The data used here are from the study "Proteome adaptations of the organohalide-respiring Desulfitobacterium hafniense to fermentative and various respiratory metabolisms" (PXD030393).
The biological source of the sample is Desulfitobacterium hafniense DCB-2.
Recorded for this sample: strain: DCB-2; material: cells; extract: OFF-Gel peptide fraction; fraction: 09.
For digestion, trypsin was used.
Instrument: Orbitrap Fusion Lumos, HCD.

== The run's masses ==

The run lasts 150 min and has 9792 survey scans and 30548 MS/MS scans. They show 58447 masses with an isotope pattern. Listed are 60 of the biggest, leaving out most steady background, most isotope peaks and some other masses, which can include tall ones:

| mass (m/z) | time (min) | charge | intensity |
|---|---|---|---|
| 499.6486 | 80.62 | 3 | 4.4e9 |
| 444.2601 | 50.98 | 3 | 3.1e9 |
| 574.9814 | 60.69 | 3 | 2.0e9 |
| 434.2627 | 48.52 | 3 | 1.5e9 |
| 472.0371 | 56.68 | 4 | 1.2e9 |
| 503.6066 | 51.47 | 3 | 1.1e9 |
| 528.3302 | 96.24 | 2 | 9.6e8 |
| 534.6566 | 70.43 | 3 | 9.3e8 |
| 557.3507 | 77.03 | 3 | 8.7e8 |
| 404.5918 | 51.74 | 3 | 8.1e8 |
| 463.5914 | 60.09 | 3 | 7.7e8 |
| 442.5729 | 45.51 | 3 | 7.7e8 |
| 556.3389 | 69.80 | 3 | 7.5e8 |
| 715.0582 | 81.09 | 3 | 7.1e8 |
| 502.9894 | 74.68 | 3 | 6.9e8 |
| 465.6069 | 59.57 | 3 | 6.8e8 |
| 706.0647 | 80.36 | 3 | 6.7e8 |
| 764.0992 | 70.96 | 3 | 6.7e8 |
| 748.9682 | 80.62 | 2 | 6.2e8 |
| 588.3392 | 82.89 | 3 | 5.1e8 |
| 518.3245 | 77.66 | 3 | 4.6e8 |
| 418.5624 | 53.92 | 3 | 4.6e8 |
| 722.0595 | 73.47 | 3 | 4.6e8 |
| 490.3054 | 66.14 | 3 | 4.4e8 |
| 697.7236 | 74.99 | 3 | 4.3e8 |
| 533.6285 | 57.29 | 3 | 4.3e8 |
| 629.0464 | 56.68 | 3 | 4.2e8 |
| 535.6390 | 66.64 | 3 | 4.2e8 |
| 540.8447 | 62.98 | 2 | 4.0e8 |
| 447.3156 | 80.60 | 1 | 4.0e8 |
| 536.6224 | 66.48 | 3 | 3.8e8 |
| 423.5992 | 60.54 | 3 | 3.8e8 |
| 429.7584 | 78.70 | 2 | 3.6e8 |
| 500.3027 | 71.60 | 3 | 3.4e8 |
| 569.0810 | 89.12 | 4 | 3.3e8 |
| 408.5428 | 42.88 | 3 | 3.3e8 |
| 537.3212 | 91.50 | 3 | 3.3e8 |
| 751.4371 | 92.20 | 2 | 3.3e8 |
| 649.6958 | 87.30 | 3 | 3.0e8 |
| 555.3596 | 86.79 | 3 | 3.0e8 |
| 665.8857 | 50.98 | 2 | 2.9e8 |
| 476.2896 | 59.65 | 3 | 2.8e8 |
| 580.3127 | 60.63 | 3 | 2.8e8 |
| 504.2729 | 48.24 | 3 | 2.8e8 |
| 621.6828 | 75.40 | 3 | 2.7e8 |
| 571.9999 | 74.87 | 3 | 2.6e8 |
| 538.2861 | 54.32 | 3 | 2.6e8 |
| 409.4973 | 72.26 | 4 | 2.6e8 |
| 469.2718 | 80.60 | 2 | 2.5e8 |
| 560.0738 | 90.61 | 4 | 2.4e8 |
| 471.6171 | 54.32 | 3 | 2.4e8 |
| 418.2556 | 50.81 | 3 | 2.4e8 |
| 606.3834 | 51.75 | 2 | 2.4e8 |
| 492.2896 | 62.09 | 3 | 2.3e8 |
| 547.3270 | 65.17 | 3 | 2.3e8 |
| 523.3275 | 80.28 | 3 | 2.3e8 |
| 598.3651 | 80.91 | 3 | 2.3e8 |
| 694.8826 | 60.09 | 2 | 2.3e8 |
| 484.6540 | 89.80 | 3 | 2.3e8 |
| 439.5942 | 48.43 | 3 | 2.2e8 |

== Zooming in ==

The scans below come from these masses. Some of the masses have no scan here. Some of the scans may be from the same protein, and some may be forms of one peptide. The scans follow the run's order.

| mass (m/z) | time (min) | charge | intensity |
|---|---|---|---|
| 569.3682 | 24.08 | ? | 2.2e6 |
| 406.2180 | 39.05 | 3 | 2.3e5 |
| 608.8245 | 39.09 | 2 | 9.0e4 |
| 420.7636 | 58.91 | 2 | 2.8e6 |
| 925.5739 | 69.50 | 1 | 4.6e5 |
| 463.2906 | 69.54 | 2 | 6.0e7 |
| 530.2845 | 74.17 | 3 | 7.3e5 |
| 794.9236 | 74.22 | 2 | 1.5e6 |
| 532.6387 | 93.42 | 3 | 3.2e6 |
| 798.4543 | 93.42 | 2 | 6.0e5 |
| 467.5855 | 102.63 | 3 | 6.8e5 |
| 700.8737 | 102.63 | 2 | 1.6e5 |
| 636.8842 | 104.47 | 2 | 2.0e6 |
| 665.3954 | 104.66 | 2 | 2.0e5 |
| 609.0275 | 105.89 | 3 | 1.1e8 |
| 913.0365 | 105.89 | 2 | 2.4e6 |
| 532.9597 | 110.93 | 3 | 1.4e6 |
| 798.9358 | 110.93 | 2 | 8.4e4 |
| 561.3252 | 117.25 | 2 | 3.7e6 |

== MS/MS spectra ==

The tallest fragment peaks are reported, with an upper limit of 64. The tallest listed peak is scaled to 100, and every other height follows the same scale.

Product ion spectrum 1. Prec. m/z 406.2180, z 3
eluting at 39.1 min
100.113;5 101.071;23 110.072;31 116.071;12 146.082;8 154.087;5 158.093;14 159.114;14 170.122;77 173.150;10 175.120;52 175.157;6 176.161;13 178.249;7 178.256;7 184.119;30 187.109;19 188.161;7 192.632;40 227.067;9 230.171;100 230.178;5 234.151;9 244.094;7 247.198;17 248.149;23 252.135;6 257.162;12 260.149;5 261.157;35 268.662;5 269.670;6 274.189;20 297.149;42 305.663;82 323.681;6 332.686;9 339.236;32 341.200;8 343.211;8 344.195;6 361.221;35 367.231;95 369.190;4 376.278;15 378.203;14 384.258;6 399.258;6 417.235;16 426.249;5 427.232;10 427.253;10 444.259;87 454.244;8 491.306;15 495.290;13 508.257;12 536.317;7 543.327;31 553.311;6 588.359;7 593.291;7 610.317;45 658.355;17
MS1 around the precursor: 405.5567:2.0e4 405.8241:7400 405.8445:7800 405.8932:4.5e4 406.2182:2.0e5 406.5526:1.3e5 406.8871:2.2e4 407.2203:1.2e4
Possible identities:
1. [+229.1629]-HQDVM[+15.9949]SVR, confident, 99%
Source protein: Pyruvate:ferredoxin oxidoreductase (Dhaf_0054, B8FY18)
Peak labels: Imm-Q 101.071 | Imm-H 110.072 | y1-NH3 158.093 | SV-CO internal 159.114 | y1 175.120 | b1(2+) 184.119 | SV internal 187.109 | whole tag 230.171 | QD internal 244.094 | b2(2+) 248.149 | y2-NH3 257.162 | y2 274.189 | b3-NH3(2+) 297.149 | b3(2+) 305.663 | a1 339.236 | y3-H2O 343.211 | y3-NH3 344.195 | y3 361.221 | b1 367.231 | y4-CH4SO 444.259 | b2 495.290 | y4 508.257 | y5-CH4SO 543.327 | b3-NH3 593.291 | b3 610.317 | y6-CH4SO 658.355

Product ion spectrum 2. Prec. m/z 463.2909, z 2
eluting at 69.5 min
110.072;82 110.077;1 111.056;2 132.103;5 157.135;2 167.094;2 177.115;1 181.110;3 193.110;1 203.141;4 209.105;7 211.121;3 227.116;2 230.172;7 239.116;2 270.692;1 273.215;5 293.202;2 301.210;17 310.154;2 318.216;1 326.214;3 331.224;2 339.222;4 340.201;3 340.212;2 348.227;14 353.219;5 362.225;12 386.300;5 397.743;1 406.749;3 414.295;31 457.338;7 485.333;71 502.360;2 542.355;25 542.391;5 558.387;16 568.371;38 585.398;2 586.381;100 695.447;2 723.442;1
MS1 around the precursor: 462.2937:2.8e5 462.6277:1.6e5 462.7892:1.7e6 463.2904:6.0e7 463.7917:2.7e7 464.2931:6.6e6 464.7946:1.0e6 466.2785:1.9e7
Possible identities:
1. [+229.1629]-ALATHAL, confident, 98%
Source protein: Pyruvate:ferredoxin oxidoreductase (Dhaf_0054, B8FY18)
Peak labels: Imm-H 110.072 | y1 132.103 | HA-CO internal 181.110 | y2 203.141 | HA internal 209.105 | TH-CO internal 211.121 | whole tag 230.172 | TH internal 239.116 | a1 273.215 | b1 301.210 | ATH internal 310.154 | y3 340.201 | b5-H2O(2+) 353.219 | b5(2+) 362.225 | a2 386.300 | b6(2+) 397.743 | b2 414.295 | a3 457.338 | b3 485.333 | a4 558.387 | b4-H2O 568.371 | b4 586.381 | a5 695.447 | b5 723.442

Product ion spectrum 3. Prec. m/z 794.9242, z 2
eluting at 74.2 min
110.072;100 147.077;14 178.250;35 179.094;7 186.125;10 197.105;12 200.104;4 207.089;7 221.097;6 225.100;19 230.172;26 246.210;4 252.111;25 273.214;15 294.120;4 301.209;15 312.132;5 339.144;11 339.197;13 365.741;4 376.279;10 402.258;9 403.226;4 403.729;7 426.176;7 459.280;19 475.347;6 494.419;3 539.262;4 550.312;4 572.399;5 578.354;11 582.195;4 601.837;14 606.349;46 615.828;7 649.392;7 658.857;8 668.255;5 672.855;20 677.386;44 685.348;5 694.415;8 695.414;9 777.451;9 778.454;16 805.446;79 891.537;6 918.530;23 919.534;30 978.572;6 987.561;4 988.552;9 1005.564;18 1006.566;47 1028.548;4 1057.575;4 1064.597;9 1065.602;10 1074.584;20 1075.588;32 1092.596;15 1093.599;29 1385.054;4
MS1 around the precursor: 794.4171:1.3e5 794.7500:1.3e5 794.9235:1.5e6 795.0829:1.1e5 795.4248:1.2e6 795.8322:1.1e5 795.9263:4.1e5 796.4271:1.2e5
Possible identities:
1. [+229.1629]-ATGFAQLSSHNVQ, confident, 99%
Source protein: Pyruvate:ferredoxin oxidoreductase (Dhaf_0054, B8FY18)
Peak labels: Imm-H 110.072 | y1 147.077 | SH-CO internal 197.105 | AQ internal 200.104 | SH-H2O internal 207.089 | SH internal 225.100 | whole tag 230.172 | HN internal 252.111 | a1 273.214 | SSH-H2O internal 294.120 | b1 301.209 | SSH internal 312.132 | SHN internal 339.144 | b2 402.258 | SSHN internal 426.176 | b3 459.280 | a4 578.354 | b4 606.349 | a5 649.392 | b5 677.386 | a6 777.451 | b6 805.446 | b7 918.530 | b8-H2O 987.561 | b8 1005.564 | a9 1064.597 | a9 M+1 1065.602 | b9-H2O 1074.584 | b9 1092.596

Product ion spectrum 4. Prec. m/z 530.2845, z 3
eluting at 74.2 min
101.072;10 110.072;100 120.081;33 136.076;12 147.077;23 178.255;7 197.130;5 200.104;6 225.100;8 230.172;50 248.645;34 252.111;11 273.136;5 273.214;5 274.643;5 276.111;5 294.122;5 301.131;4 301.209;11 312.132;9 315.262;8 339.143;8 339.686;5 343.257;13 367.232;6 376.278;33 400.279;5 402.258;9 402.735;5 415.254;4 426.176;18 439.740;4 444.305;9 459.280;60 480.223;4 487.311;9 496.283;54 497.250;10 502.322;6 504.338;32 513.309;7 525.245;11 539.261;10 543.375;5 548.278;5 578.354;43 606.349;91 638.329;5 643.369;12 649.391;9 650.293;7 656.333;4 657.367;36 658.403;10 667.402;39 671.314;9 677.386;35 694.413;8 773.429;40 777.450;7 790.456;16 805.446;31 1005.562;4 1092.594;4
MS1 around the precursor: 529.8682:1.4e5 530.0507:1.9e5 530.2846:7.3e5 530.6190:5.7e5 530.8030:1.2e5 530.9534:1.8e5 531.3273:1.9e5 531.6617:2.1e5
Same neutral mass as scan 3, in a different charge state and at about the same time. Recurring here: that scan's b2, b3, b4, b5, b6, b8, b9 and y1.
Possible identities:
1. [+229.1629]-ATGFAQLSSHNVQ, confident, 99%
Source protein: Pyruvate:ferredoxin oxidoreductase (Dhaf_0054, B8FY18)
Peak labels: Imm-Q 101.072 | Imm-H 110.072 | Imm-F 120.081 | y1 147.077 | whole tag 230.172 | a1 273.214 | SSH-H2O internal 294.122 | b1 301.209 | SSH internal 312.132 | SHN internal 339.143 | b2 402.258 | SSHN internal 426.176 | b3 459.280 | y4-NH3 480.223 | y4 497.250 | a4 578.354 | b4 606.349 | a5 649.391 | y6 671.314 | b5 677.386 | a6 777.450 | b6 805.446 | b8 1005.562 | b9 1092.594

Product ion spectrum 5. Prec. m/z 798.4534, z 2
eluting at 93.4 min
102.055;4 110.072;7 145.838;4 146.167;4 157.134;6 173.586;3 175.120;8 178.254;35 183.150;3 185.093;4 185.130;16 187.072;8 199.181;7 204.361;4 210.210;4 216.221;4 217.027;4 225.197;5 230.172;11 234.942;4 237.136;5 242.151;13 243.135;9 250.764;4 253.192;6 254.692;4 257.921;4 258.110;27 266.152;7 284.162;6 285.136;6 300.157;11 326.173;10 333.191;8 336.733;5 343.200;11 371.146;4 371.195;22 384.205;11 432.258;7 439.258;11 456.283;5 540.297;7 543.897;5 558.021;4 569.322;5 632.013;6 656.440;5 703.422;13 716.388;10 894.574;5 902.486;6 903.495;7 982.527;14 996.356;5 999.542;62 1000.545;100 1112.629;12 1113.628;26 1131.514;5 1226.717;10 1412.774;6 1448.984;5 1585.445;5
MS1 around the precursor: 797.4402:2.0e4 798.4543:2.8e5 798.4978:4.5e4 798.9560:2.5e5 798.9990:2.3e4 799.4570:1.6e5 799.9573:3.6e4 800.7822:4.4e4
Possible identities:
1. IAGELLPSVFHVSAR, confident, 99%
Source protein: Pyruvate:ferredoxin oxidoreductase (Dhaf_0054, B8FY18)
Peak labels: Imm-E 102.055 | Imm-H 110.072 | a2 157.134 | y1 175.120 | b2 185.130 | b3 242.151 | AGE internal 258.110 | PSV-H2O internal 266.152 | PSV internal 284.162 | GEL internal 300.157 | y3 333.191 | a4 343.200 | b4 371.195 | VFH internal 384.205 | y4 432.258 | y5 569.322 | y6 716.388 | y8 902.486 | y9 999.542 | y10 1112.629

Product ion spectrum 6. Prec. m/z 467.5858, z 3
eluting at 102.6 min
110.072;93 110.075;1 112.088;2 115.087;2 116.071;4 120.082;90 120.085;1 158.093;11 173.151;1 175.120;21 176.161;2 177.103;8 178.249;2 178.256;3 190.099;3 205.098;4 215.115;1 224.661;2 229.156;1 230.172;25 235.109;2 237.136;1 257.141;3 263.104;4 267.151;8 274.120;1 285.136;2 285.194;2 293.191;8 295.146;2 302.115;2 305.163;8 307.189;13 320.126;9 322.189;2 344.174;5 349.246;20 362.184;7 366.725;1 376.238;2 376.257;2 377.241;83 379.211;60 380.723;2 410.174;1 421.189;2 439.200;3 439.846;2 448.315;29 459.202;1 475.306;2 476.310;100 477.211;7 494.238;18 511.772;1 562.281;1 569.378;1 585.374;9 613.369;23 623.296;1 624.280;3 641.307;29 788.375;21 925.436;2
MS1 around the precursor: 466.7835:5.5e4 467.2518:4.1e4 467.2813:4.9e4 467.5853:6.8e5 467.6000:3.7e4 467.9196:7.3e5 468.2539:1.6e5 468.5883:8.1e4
Possible identities:
1. [+229.1629]-FVHFFDGFR, confident, 99%
Source protein: Pyruvate:ferredoxin oxidoreductase (Dhaf_0054, B8FY18)
Peak labels: Imm-H 110.072 | Imm-R-NH3 112.088 | Imm-F 120.082 | y1-NH3 158.093 | y1 175.120 | GF-CO internal 177.103 | GF internal 205.098 | whole tag 230.172 | FD-CO internal 235.109 | VH internal 237.136 | HF-CO internal 257.141 | FD internal 263.104 | FF-CO internal 267.151 | HF internal 285.136 | FF internal 295.146 | y2-NH3 305.163 | b3(2+) 307.189 | FDG internal 320.126 | y2 322.189 | a1 349.246 | y3-NH3 362.184 | b1 377.241 | y3 379.211 | b4(2+) 380.723 | FFD internal 410.174 | a2 448.315 | b2 476.310 | y4-NH3 477.211 | y4 494.238 | b6(2+) 511.772 | a3 585.374 | b3 613.369 | y5-H2O 623.296 | y5-NH3 624.280 | y5 641.307 | y6 788.375 | y7 925.436

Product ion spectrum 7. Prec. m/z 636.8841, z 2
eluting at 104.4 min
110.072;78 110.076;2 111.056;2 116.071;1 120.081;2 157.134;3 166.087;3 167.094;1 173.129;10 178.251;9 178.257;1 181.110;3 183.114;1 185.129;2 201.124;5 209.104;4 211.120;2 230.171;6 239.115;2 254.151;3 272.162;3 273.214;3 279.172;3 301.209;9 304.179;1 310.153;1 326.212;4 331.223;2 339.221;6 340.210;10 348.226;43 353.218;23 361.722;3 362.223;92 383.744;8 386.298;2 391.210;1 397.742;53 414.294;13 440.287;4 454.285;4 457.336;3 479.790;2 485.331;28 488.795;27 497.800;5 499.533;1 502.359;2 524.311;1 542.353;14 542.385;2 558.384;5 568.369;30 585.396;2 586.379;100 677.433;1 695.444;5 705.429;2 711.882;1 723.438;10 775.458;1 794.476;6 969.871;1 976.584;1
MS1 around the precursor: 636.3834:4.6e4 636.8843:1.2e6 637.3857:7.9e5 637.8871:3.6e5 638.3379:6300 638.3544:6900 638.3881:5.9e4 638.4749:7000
Compared with scan 2, the neutral mass is about 347.19 Da heavier. The peaks in common include scan 2's b1, b2, b3, b4, b5, b5(2+) and b6(2+).
Possible identities:
1. [+229.1629]-ALATHALSIF, confident, 99%
Source protein: Pyruvate:ferredoxin oxidoreductase (Dhaf_0054, B8FY18)
Peak labels: Imm-H 110.072 | Imm-F 120.081 | LA-CO internal 157.134 | y1 166.087 | LS-CO internal 173.129 | HA-CO internal 181.110 | LS-H2O internal 183.114 | LA internal 185.129 | LS internal 201.124 | HA internal 209.104 | TH-CO internal 211.120 | whole tag 230.171 | TH internal 239.115 | ALS-H2O internal 254.151 | ALS internal 272.162 | a1 273.214 | y2 279.172 | b1 301.209 | ATH internal 310.153 | b5-H2O(2+) 353.218 | b5(2+) 362.223 | a2 386.298 | b6(2+) 397.742 | b2 414.294 | b7(2+) 454.285 | a3 457.336 | b3 485.331 | b8-H2O(2+) 488.795 | b8(2+) 497.800 | a4 558.384 | b4-H2O 568.369 | b4 586.379 | a5 695.444 | b5-H2O 705.429 | b5 723.438 | b6 794.476 | b8-H2O 976.584

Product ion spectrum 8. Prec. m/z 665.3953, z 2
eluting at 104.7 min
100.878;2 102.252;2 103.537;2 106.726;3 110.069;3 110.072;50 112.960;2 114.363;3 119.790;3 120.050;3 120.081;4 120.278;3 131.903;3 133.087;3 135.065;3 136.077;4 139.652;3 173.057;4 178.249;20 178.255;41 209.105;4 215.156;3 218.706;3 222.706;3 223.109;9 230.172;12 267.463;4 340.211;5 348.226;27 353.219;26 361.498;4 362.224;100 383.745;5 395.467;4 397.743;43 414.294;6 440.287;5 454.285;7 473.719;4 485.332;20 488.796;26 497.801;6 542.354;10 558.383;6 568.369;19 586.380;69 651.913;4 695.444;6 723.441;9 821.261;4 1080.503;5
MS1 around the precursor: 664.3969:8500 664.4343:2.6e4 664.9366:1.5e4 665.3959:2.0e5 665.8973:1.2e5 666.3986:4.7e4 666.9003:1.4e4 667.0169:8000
Relative to scan 7, the neutral mass is about 57.02 Da heavier. The peaks in common include that scan's b2, b3, b4, b5, b5(2+), b6(2+), b7(2+) and b8(2+). Moved by the same mass: that scan's y1 to 223.109 (y2 here).
Possible identities:
1. [+229.1629]-ALATHALSIFG, confident, 99%
Source protein: Pyruvate:ferredoxin oxidoreductase (Dhaf_0054, B8FY18)
Peak labels: Imm-H 110.072 | Imm-F 120.081 | HA internal 209.105 | y2 223.109 | whole tag 230.172 | b5-H2O(2+) 353.219 | b5(2+) 362.224 | b6(2+) 397.743 | b2 414.294 | b7(2+) 454.285 | b3 485.332 | b8-H2O(2+) 488.796 | b8(2+) 497.801 | a4 558.383 | b4-H2O 568.369 | b4 586.380 | a5 695.444 | b5 723.441

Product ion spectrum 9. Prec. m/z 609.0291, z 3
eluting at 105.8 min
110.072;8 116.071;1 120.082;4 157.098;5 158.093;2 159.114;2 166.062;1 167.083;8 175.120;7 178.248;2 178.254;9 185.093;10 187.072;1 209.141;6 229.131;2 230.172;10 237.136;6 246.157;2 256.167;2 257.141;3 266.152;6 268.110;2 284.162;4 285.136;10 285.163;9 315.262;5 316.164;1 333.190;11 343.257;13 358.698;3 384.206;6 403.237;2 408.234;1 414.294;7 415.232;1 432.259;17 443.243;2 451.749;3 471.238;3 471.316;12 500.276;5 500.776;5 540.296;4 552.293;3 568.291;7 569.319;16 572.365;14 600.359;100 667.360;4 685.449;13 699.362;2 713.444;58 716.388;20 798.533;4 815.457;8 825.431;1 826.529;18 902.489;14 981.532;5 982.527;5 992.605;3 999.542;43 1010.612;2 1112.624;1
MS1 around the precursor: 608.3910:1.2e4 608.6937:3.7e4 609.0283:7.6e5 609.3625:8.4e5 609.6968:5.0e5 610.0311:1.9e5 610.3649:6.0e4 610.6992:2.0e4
Compared with scan 5, the neutral mass is about 229.17 Da heavier. The peaks in common include scan 5's y1, y3, y4, y5, y6, y8, y9 and y10. Shifted by that mass: that scan's b2 to 414.294, b3 to 471.316, b4 to 600.359.
Possible identities:
1. [+229.1629]-IAGELLPSVFHVSAR, confident, 99%
Source protein: Pyruvate:ferredoxin oxidoreductase (Dhaf_0054, B8FY18)
Peak labels: Imm-H 110.072 | Imm-F 120.082 | PS-CO internal 157.098 | y1-NH3 158.093 | PS-H2O internal 167.083 | y1 175.120 | PS internal 185.093 | GE internal 187.072 | HV-CO internal 209.141 | y2-NH3 229.131 | whole tag 230.172 | HV internal 237.136 | y2 246.157 | FH-CO internal 257.141 | PSV-H2O internal 266.152 | PSV internal 284.162 | FH internal 285.136 | y5(2+) 285.163 | a1 315.262 | y3-NH3 316.164 | y3 333.190 | b1 343.257 | y6(2+) 358.698 | VFH internal 384.206 | y7(2+) 408.234 | b2 414.294 | y4-NH3 415.232 | y4 432.259 | y8(2+) 451.749 | SVFH internal 471.238 | b3 471.316 | y9(2+) 500.276 | y9(2+) M+1 500.776 | y5-NH3 552.293 | PSVFH internal 568.291 | y5 569.319 | a4 572.365 | b4 600.359 | PSVFHV internal 667.360 | a5 685.449 | y6-NH3 699.362 | b5 713.444 | y6 716.388 | a6 798.533 | y7 815.457 | b6 826.529 | y8 902.489 | y9-H2O 981.532 | y9-H2O M+1 982.527 | b8-H2O 992.605 | y9 999.542 | b8 1010.612 | y10 1112.624

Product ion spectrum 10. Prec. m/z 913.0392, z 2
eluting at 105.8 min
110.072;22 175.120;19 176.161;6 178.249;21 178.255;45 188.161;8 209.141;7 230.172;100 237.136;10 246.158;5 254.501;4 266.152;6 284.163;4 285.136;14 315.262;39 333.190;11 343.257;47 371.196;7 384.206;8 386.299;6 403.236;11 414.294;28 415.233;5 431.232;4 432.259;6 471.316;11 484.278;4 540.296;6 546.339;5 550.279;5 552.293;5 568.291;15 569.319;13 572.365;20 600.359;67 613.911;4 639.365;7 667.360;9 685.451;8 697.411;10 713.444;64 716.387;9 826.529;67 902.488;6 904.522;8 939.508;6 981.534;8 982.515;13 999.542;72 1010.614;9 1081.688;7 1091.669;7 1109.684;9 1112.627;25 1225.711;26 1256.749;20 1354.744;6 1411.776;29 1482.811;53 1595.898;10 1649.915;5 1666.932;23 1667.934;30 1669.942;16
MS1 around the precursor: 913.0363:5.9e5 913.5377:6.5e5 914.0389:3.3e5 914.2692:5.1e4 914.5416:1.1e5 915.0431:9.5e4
The same neutral mass as scan 9, in a different charge state and at about the same time. The peaks in common include that scan's y2, y3, y4, y5, y6, y8, y9 and y10.
Possible identities:
1. [+229.1629]-IAGELLPSVFHVSAR, confident, 99%
Source protein: Pyruvate:ferredoxin oxidoreductase (Dhaf_0054, B8FY18)
Peak labels: Imm-H 110.072 | y1 175.120 | HV-CO internal 209.141 | whole tag 230.172 | HV internal 237.136 | y2 246.158 | PSV-H2O internal 266.152 | PSV internal 284.163 | FH internal 285.136 | a1 315.262 | y3 333.190 | b1 343.257 | AGEL internal 371.196 | VFH internal 384.206 | a2 386.299 | b2 414.294 | y4-NH3 415.233 | PSVF internal 431.232 | y4 432.259 | b3 471.316 | y5-NH3 552.293 | PSVFH internal 568.291 | y5 569.319 | a4 572.365 | b4 600.359 | PSVFHV internal 667.360 | a5 685.451 | b11(2+) 697.411 | b5 713.444 | y6 716.387 | b6 826.529 | y8 902.488 | precursor-NH3(2+) 904.522 | y9-H2O 981.534 | y9-NH3 982.515 | y9 999.542 | b8 1010.614 | a9 1081.688 | b9-H2O 1091.669 | b9 1109.684 | y10 1112.627 | y11 1225.711 | b10 1256.749 | y12 1354.744 | y13 1411.776 | y14 1482.811

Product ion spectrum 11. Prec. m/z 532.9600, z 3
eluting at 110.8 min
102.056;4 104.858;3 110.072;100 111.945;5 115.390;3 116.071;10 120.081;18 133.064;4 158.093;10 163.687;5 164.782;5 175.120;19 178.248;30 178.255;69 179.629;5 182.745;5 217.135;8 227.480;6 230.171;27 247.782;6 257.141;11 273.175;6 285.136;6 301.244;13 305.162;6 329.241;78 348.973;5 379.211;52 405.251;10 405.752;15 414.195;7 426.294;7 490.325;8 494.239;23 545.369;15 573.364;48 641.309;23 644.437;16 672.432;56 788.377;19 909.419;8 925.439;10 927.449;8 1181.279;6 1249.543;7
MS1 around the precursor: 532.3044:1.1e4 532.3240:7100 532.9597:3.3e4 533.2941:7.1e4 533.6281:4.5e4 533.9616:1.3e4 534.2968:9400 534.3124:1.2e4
Compared with scan 6, the neutral mass is about 196.12 Da heavier. Shared peaks include that scan's y1, y3, y4, y5, y6 and y7. Moved by the same mass, divided by the ion's charge: that scan's b1 to 573.364 (b3 here), b2 to 672.432 (b4 here), b3(2+) to 405.251 (b5(2+) here).
Possible identities:
1. [+229.1629]-VPFVHFFDGFR, confident, 99%
Source protein: Pyruvate:ferredoxin oxidoreductase (Dhaf_0054, B8FY18)
Peak labels: Imm-H 110.072 | Imm-F 120.081 | y1-NH3 158.093 | y1 175.120 | whole tag 230.171 | HF-CO internal 257.141 | HF internal 285.136 | a1 301.244 | y2-NH3 305.162 | b1 329.241 | y3 379.211 | b5(2+) 405.251 | b2 426.294 | y4 494.239 | a3 545.369 | b3 573.364 | y5 641.309 | a4 644.437 | b4 672.432 | y6 788.377 | y7 925.439

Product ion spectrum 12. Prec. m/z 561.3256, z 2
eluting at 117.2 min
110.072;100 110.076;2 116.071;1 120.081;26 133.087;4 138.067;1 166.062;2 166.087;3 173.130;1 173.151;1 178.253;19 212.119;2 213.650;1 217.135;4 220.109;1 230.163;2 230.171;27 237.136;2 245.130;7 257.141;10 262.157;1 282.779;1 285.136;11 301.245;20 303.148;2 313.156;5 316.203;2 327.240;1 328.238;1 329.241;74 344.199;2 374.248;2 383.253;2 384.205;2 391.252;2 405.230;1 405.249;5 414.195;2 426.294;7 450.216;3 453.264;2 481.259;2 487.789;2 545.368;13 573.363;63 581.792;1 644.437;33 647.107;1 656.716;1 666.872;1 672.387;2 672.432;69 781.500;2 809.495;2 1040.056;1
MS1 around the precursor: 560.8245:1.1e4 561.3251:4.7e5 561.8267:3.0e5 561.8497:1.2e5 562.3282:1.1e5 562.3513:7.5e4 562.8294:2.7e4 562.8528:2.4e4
Against scan 11, this peptide measures about 475.22 Da lighter. Shared peaks include that scan's b1, b2, b3, b4 and b5(2+). Moved by the same mass: scan 11's y5 to 166.087 (y1 here), y6 to 313.156 (y2 here), y7 to 450.216 (y3 here).
Possible identities:
1. [+229.1629]-VPFVHFF, fairly confident, 95%
Source protein: Pyruvate:ferredoxin oxidoreductase (Dhaf_0054, B8FY18)
Peak labels: Imm-H 110.072 | Imm-F 120.081 | y1 166.087 | PF-CO internal 217.135 | whole tag 230.171 | VH internal 237.136 | PF internal 245.130 | HF-CO internal 257.141 | HF internal 285.136 | a1 301.245 | y2 313.156 | b1 329.241 | PFV internal 344.199 | FVH internal 384.205 | b5(2+) 405.249 | b2 426.294 | y3 450.216 | PFVH internal 481.259 | a3 545.368 | b3 573.363 | a4 644.437 | b4 672.432 | a5 781.500 | b5 809.495

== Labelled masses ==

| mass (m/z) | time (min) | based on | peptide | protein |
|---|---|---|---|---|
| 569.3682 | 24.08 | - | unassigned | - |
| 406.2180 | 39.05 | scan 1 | [+229.1629]-HQDVM[+15.9949]SVR | Pyruvate:ferredoxin oxidoreductase (B8FY18) |
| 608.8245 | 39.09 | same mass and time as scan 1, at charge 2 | [+229.1629]-HQDVM[+15.9949]SVR | Pyruvate:ferredoxin oxidoreductase (B8FY18) |
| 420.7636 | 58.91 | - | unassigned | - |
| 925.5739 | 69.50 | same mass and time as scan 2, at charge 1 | [+229.1629]-ALATHAL | Pyruvate:ferredoxin oxidoreductase (B8FY18) |
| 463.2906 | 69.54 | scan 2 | [+229.1629]-ALATHAL | Pyruvate:ferredoxin oxidoreductase (B8FY18) |
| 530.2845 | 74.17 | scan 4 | [+229.1629]-ATGFAQLSSHNVQ | Pyruvate:ferredoxin oxidoreductase (B8FY18) |
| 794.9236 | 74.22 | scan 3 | [+229.1629]-ATGFAQLSSHNVQ | Pyruvate:ferredoxin oxidoreductase (B8FY18) |
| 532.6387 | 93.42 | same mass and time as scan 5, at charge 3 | IAGELLPSVFHVSAR | Pyruvate:ferredoxin oxidoreductase (B8FY18) |
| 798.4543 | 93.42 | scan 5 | IAGELLPSVFHVSAR | Pyruvate:ferredoxin oxidoreductase (B8FY18) |
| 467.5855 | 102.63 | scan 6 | [+229.1629]-FVHFFDGFR | Pyruvate:ferredoxin oxidoreductase (B8FY18) |
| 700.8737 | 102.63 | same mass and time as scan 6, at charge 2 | [+229.1629]-FVHFFDGFR | Pyruvate:ferredoxin oxidoreductase (B8FY18) |
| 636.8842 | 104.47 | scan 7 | [+229.1629]-ALATHALSIF | Pyruvate:ferredoxin oxidoreductase (B8FY18) |
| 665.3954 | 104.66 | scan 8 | [+229.1629]-ALATHALSIFG | Pyruvate:ferredoxin oxidoreductase (B8FY18) |
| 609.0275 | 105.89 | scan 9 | [+229.1629]-IAGELLPSVFHVSAR | Pyruvate:ferredoxin oxidoreductase (B8FY18) |
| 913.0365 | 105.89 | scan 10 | [+229.1629]-IAGELLPSVFHVSAR | Pyruvate:ferredoxin oxidoreductase (B8FY18) |
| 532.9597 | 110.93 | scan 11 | [+229.1629]-VPFVHFFDGFR | Pyruvate:ferredoxin oxidoreductase (B8FY18) |
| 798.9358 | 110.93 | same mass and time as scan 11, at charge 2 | [+229.1629]-VPFVHFFDGFR | Pyruvate:ferredoxin oxidoreductase (B8FY18) |
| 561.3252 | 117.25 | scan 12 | [+229.1629]-VPFVHFF | Pyruvate:ferredoxin oxidoreductase (B8FY18) |

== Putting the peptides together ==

- Scans 1, 2, 3, 4, 5, 6, 7, 8, 9, 10, 11 and 12: 9 peptides of Pyruvate:ferredoxin oxidoreductase (Dhaf_0054, B8FY18). These scans cover residues 99-124, 126-146 and 164-174 of its 1176 residues.